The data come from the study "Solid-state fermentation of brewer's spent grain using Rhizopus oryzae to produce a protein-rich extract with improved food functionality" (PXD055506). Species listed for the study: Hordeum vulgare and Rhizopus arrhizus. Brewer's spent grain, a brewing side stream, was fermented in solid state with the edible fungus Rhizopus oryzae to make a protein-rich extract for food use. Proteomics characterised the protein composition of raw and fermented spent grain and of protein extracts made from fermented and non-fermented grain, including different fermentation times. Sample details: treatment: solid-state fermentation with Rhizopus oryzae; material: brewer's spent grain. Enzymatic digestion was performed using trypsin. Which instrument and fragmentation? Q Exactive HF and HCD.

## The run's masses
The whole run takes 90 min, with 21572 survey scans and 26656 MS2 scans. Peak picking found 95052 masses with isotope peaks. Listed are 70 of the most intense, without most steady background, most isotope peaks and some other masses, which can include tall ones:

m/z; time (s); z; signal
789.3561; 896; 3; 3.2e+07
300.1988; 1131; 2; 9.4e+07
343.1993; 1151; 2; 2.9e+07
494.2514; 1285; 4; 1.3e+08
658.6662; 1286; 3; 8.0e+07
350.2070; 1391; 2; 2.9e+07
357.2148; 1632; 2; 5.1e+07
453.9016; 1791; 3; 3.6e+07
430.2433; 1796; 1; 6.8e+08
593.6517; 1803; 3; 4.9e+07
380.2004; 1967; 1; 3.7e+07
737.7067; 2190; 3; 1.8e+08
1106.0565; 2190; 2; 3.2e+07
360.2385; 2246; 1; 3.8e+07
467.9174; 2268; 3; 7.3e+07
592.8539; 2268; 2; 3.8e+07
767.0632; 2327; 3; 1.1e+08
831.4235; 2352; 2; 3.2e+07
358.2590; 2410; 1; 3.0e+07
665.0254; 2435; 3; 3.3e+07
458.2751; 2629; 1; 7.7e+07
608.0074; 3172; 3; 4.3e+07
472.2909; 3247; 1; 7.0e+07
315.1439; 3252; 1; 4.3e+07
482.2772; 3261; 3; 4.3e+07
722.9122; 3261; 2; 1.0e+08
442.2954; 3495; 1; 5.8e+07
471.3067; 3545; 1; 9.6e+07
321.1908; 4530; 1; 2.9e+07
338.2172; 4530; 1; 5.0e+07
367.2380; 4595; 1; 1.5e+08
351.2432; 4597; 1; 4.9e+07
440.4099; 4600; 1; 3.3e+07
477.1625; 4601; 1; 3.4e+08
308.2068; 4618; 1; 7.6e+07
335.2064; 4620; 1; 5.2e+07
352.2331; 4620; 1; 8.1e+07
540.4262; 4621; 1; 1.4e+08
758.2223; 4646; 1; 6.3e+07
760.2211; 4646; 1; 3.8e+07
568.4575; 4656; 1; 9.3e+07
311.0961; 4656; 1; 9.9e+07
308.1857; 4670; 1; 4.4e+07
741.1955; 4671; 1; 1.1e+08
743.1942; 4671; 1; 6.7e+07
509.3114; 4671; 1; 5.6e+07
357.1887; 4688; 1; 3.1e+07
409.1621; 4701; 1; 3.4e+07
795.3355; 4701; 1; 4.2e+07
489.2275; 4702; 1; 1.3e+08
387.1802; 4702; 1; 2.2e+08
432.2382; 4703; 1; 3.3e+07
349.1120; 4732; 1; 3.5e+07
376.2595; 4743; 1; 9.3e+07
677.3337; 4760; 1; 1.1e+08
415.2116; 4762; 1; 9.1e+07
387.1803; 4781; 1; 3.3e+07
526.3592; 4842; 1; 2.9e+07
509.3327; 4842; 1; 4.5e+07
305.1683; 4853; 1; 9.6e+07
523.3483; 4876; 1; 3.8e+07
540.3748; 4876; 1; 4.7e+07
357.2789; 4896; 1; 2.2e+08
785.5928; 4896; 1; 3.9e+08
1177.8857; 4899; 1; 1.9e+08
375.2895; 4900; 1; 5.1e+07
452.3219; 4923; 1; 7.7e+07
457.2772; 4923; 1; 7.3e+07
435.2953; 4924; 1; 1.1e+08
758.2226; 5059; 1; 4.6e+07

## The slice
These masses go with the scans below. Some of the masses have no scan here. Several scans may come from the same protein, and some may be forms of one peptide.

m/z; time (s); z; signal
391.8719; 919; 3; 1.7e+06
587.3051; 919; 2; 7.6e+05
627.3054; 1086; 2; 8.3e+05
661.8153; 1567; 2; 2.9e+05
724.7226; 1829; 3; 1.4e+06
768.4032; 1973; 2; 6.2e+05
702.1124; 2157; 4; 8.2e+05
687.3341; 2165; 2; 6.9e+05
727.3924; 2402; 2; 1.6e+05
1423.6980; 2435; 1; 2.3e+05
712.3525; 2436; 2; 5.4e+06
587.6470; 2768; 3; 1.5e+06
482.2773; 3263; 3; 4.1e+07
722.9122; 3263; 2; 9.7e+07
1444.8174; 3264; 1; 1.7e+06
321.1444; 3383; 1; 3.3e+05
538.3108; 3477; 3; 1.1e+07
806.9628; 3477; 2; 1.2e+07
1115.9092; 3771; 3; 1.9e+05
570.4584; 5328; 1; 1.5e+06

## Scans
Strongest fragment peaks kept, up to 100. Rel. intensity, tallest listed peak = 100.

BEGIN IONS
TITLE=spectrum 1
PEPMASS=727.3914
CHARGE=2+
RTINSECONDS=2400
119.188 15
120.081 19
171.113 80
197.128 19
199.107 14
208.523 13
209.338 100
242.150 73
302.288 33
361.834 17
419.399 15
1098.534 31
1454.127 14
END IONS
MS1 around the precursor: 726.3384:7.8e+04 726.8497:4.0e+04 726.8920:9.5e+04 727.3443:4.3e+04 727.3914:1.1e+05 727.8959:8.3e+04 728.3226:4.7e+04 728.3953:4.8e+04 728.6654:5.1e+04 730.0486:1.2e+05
Interpretation: VAALPTVSAFYEGK selected as M+1, probability 60%
Source protein: Thioredoxin domain-containing protein (G6F64_002408, A0A9P7BVE8), if the peptide is right
Peak assignments: 171.113 [b2]; 242.150 [b3]; 1098.534 [y10]; 120.081 [immonium F]; 199.107 [internal PT]

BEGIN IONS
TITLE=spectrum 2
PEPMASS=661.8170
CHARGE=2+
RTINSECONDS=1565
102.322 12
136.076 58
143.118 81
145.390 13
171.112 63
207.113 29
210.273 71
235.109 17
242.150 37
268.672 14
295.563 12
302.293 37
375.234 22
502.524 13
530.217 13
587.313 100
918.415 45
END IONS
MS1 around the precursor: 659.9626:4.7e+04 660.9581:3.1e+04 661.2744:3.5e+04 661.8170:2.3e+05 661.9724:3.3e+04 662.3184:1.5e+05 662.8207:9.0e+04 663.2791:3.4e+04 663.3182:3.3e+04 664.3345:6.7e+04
Interpretation: GIAYDTDPDSIR, probability 90%
Source protein: Alpha-mannosidase (G6F64_007954, A0A9P6X5V5)
Peak assignments: 587.313 [y5]; 143.118 [a2]; 171.112 [b2]; 136.076 [immonium Y]; 918.415 [y8]; 242.150 [b3]; 207.113 [internal AY-CO]; 375.234 [y3]; 235.109 [internal AY]

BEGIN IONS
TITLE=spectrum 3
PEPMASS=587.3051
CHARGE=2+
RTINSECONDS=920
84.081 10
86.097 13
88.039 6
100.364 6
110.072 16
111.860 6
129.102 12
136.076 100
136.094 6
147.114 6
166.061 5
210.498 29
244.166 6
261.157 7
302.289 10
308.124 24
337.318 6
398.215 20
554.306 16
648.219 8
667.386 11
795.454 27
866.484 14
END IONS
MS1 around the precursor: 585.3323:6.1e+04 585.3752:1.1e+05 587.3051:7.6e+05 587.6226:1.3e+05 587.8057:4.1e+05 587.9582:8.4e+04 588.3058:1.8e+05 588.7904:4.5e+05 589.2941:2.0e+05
Interpretation: SGYAGALGVHNK, probability 99%
Source protein: Hydrophobic surface binding protein (G6F51_010688, A0A9P7C604)
Peak assignments: 136.076 [immonium Y]; 795.454 [y8]; 308.124 [b3]; 398.215 [y3]; 110.072 [immonium H]; 554.306 [y5]; 866.484 [y9]; 86.097 [immonium L/I]; 129.102 [y1-H2O]; 667.386 [y6]; 84.081 [immonium K-NH3]; 261.157 [y2]; 147.114 [y1]

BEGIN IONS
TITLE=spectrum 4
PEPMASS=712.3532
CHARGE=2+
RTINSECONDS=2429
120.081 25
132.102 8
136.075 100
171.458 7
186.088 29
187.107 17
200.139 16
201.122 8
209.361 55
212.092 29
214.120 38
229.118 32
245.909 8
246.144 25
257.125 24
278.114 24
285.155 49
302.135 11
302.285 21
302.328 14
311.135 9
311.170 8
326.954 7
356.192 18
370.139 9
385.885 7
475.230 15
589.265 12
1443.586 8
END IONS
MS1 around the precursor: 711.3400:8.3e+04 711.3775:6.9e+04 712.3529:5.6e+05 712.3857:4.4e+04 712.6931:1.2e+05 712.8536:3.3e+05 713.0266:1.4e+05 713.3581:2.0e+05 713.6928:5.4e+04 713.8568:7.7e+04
Interpretation: VNAAFANANAAYNI, probability 90%
Source protein: Hydrophobic surface binding protein (G6F51_010688, A0A9P7C604)
Peak assignments: 136.075 [immonium Y]; 285.155 [b3]; 214.120 [b2]; 229.118 [y2-NH3]; 186.088 [internal NA]; 120.081 [immonium F]; 246.144 [y2]; 278.114 [internal YN]; 257.125 [internal NAA]; 356.192 [b4]; 132.102 [y1]

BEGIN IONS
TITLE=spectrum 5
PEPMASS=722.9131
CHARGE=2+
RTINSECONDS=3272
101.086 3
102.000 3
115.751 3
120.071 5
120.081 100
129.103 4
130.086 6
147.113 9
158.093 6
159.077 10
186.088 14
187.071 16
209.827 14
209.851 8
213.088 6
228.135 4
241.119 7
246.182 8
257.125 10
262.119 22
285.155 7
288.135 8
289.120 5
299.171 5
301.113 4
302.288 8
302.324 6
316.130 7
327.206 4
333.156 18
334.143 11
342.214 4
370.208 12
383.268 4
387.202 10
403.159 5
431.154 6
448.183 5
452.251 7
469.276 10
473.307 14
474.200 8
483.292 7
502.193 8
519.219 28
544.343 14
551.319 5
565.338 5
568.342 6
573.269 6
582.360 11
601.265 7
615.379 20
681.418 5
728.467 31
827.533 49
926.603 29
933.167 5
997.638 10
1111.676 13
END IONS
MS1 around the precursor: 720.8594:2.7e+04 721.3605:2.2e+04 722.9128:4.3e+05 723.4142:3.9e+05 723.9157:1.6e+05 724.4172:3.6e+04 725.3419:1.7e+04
Interpretation: DAFNAVVLAANIVK, probability 99%
Source protein: Hydrophobic surface binding protein (G6F51_010688, A0A9P7C604)
Peak assignments: 120.081 [immonium F]; 827.533 [y8]; 728.467 [y7]; 926.603 [y9]; 519.219 [b5]; 262.119 [internal FN]; 615.379 [y6]; 333.156 [internal AFN]; 187.071 [b2]; 186.088 [internal NA]; 544.343 [y5]; 473.307 [y4]; 1111.676 [y11]; 370.208 [internal LAAN]; 334.143 [b3]; 997.638 [y10]; 159.077 [a2]; 257.125 [internal AAN]; 147.113 [y1]; 246.182 [y2]; 502.193 [b5-NH3]; 316.130 [b3-H2O]; 285.155 [internal NAV]; 601.265 [b6-NH3]; 130.086 [y1-NH3]; 158.093 [internal NA-CO]; 431.154 [b4-NH3]; 448.183 [b4]; 299.171 [internal ANI]; 228.135 [internal NI]; 383.268 [internal AVVL]; 129.103 [y1-H2O]

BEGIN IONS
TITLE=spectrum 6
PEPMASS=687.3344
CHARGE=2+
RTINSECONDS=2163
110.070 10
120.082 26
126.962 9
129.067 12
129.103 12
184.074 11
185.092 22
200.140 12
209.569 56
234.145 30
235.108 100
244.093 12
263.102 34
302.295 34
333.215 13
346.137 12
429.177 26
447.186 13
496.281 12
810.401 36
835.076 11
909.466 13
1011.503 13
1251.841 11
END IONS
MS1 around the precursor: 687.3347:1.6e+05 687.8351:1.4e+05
Interpretation: DFTTVANEYVSK, probability 99%
Source protein: Hydrophobic surface binding protein (G6F51_010688, A0A9P7C604)
Peak assignments: 235.108 [a2]; 810.401 [y7]; 263.102 [b2]; 234.145 [y2]; 120.082 [immonium F]; 447.186 [b4-H2O]; 909.466 [y8]; 333.215 [y3]; 244.093 [internal NE]; 346.137 [b3-H2O]; 496.281 [y4]; 129.103 [y1-H2O]

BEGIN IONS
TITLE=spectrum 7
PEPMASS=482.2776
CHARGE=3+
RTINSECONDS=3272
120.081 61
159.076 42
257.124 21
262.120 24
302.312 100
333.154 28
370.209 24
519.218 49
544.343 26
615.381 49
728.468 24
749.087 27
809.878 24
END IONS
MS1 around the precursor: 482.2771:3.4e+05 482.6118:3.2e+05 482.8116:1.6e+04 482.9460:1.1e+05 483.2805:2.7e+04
Same neutral mass as scan 5, at another charge and at about the same time. Recurring here: that scan's b5, y5, y6 and y7.
Interpretation: DAFNAVVLAANIVK, probability 90%
Source protein: Hydrophobic surface binding protein (G6F51_010688, A0A9P7C604)
Peak assignments: 120.081 [immonium F]; 519.218 [b5]; 615.381 [y6]; 159.076 [a2]; 333.154 [internal AFN]; 544.343 [y5]; 262.120 [internal FN]; 728.468 [y7]; 370.209 [internal LAAN]; 257.124 [internal AAN]

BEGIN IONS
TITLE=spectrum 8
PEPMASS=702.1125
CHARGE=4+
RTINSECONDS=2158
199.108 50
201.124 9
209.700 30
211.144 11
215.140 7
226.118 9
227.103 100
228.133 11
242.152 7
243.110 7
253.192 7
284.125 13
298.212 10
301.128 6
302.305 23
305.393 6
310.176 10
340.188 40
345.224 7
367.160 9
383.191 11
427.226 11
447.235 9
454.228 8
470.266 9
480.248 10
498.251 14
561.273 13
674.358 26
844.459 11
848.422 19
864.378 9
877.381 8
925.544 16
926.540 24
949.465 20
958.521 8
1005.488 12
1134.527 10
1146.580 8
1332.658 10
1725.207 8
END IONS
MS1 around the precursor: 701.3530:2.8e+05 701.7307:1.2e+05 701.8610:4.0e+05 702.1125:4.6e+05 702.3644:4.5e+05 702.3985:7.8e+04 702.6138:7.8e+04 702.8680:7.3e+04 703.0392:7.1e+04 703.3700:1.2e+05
Interpretation: AILPELSAPGEVASHDASTNGLINHYK selected as M+1, probability 90%
Source protein: Glucose-6-phosphate isomerase (G6F51_007814, A0A9P6Y7U0)
Peak assignments: 674.358 [y5]; 561.273 [y4]; 1005.488 [y19++]; 844.459 [y7]; 310.176 [y2]; 298.212 [b3]; 1332.658 [y12]; 447.235 [y3]; 1146.580 [y10]; 958.521 [y8]

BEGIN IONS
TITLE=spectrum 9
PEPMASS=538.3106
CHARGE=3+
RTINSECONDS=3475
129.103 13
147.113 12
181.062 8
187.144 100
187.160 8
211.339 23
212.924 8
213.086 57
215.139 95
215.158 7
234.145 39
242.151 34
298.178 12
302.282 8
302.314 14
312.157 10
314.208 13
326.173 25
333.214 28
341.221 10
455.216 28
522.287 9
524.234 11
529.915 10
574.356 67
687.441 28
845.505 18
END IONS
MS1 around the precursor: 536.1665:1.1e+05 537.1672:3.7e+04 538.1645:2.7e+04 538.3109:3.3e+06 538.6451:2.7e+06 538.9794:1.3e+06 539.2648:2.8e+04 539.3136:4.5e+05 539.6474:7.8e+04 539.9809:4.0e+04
Interpretation: TLVPDIESALGAIVSK, probability 99%
Source protein: Hydrophobic surface binding protein (G6F51_010688, A0A9P7C604)
Peak assignments: 187.144 [a2]; 215.139 [b2]; 574.356 [y6]; 213.086 [internal PD]; 234.145 [y2]; 242.151 [internal ALG]; 333.214 [y3]; 687.441 [y7]; 455.216 [internal PDIE]; 326.173 [internal PDI]; 845.505 [y9]; 314.208 [b3]; 129.103 [y1-H2O]; 147.113 [y1]; 312.157 [internal VPD]; 341.221 [internal GAIV]

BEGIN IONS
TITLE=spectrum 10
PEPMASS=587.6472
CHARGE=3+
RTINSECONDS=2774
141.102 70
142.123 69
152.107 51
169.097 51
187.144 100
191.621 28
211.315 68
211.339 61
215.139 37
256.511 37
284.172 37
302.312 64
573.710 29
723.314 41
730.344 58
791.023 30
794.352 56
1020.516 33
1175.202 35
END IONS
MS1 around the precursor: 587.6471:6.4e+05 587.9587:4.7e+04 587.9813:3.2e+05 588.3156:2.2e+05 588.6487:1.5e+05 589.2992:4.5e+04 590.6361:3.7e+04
Interpretation: LTPATLGSLIAM(ox)YEHK, probability 90%
Source protein: Glucose-6-phosphate isomerase (G6F51_007814, A0A9P6Y7U0)
Peak assignments: 187.144 [a2]; 794.352 [y6]; 723.314 [y5]; 215.139 [b2]; 284.172 [y2]; 1020.516 [y8]

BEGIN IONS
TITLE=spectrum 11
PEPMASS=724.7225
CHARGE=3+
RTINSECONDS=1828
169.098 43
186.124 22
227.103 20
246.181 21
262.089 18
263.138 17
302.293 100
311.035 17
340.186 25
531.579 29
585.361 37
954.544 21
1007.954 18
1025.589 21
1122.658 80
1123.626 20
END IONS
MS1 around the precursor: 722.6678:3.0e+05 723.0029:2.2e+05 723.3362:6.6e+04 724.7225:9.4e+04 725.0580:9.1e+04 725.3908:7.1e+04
Interpretation: PAM(ox)NQIELHPALQQPELVK, probability 90%
Source protein: NADP-dependent oxidoreductase domain-containing protein (G6F51_006185, A0A9P7CB98)
Peak assignments: 1122.658 [y10]; 169.098 [b2]; 585.361 [y5]; 340.186 [internal PEL]; 246.181 [y2]; 1025.589 [y9]; 954.544 [y8]; 227.103 [internal PE]

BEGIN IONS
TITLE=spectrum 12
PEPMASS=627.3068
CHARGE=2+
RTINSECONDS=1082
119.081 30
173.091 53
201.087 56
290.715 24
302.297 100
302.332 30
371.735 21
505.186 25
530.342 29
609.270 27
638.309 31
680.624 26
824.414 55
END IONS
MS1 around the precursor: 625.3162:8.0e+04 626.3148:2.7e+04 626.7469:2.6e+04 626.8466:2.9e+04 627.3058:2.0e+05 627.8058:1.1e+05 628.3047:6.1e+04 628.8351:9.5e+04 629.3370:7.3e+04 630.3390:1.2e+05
Interpretation: AETQSVDFQTK, probability 90%
Source protein: Predicted protein (LOC123447790, F2DHX6, Hordeum vulgare)
Peak assignments: 201.087 [b2]; 824.414 [y7]; 173.091 [a2]; 638.309 [y5]

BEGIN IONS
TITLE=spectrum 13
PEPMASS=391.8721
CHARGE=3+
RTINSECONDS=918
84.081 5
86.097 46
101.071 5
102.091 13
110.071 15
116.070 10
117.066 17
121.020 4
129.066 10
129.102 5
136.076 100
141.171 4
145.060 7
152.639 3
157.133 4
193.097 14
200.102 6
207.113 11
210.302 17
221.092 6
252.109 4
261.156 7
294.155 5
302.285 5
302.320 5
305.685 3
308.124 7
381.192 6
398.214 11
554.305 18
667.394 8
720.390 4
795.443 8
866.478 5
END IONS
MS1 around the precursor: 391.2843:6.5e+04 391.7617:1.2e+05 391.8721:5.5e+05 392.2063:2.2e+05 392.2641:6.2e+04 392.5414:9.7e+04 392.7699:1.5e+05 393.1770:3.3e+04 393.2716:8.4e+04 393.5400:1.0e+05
Same neutral mass as scan 3, in a different charge state and at about the same time. Shared peaks include that scan's b3, y2, y3, y5, y6, y8 and y9.
Interpretation: SGYAGALGVHNK, probability 99%
Source protein: Hydrophobic surface binding protein (G6F51_010688, A0A9P7C604)
Peak assignments: 136.076 [immonium Y]; 86.097 [immonium L/I]; 554.305 [y5]; 117.066 [a2]; 110.071 [immonium H]; 193.097 [internal GY-CO]; 398.214 [y3]; 129.066 [internal AG]; 667.394 [y6]; 795.443 [y8]; 145.060 [b2]; 261.156 [y2]; 308.124 [b3]; 221.092 [internal GY]; 381.192 [y3-NH3]; 200.102 [internal AGA]; 294.155 [internal GVH]; 129.102 [y1-H2O]; 84.081 [immonium K-NH3]; 866.478 [y9]; 101.071 [internal AG-CO]; 252.109 [internal HN]

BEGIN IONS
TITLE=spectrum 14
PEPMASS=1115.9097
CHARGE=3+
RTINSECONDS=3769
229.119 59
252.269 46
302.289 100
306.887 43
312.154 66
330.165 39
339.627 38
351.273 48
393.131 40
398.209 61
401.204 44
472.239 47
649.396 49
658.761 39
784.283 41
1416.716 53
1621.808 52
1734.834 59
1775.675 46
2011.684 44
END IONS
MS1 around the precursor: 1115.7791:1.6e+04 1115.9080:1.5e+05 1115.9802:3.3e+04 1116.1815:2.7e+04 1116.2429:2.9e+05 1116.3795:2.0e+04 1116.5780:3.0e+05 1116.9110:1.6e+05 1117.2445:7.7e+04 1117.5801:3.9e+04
Interpretation: DLTAAQAQIEVVTTAVNGFTAASGYAGALGVHNK, probability 60%
Source protein: Hydrophobic surface binding protein (G6F51_010688, A0A9P7C604), if the peptide is right
Peak assignments: 312.154 [b3-H2O]; 398.209 [y3]; 229.119 [b2]; 1734.834 [y18]; 1416.716 [y15]; 472.239 [b5]; 401.204 [b4]; 330.165 [b3]

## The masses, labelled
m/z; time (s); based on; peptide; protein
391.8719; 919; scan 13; SGYAGALGVHNK; Hydrophobic surface binding protein (A0A9P7C604)
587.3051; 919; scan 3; SGYAGALGVHNK; Hydrophobic surface binding protein (A0A9P7C604)
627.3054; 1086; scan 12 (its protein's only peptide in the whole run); AETQSVDFQTK; Predicted protein (F2DHX6) (rests on one peptide)
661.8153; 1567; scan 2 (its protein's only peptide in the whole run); GIAYDTDPDSIR; Alpha-mannosidase (A0A9P6X5V5) (rests on one peptide)
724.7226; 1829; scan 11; PAM(ox)NQIELHPALQQPELVK; NADP-dependent oxidoreductase domain-containing protein (A0A9P7CB98)
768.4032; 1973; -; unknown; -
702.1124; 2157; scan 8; AILPELSAPGEVASHDASTNGLINHYK selected as M+1; Glucose-6-phosphate isomerase (A0A9P6Y7U0)
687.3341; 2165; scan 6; DFTTVANEYVSK; Hydrophobic surface binding protein (A0A9P7C604)
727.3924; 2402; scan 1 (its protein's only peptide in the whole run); VAALPTVSAFYEGK selected as M+1 (uncertain); Thioredoxin domain-containing protein (A0A9P7BVE8), if the peptide is right (rests on one peptide)
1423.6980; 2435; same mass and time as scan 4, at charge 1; VNAAFANANAAYNI; Hydrophobic surface binding protein (A0A9P7C604)
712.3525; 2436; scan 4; VNAAFANANAAYNI; Hydrophobic surface binding protein (A0A9P7C604)
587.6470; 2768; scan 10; LTPATLGSLIAM(ox)YEHK; Glucose-6-phosphate isomerase (A0A9P6Y7U0)
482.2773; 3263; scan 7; DAFNAVVLAANIVK; Hydrophobic surface binding protein (A0A9P7C604)
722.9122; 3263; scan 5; DAFNAVVLAANIVK; Hydrophobic surface binding protein (A0A9P7C604)
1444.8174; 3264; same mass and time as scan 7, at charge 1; DAFNAVVLAANIVK; Hydrophobic surface binding protein (A0A9P7C604)
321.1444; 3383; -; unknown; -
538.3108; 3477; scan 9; TLVPDIESALGAIVSK; Hydrophobic surface binding protein (A0A9P7C604)
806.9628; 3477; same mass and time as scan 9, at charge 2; TLVPDIESALGAIVSK; Hydrophobic surface binding protein (A0A9P7C604)
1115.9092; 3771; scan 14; DLTAAQAQIEVVTTAVNGFTAASGYAGALGVHNK (uncertain); Hydrophobic surface binding protein (A0A9P7C604), if the peptide is right
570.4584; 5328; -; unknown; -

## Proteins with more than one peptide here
- Scans 3, 4, 5, 6, 7, 9 and 13: 5 peptides of Hydrophobic surface binding protein (G6F51_010688, A0A9P7C604). These scans cover residues 58-69, 105-120, 122-135 and 159-184 of its 184 residues. Scan 14 may belong here too.
- Scans 8 and 10: 2 peptides of Glucose-6-phosphate isomerase (G6F51_007814, A0A9P6Y7U0). These scans cover residues 480-495 and 522-548 of its 554 residues.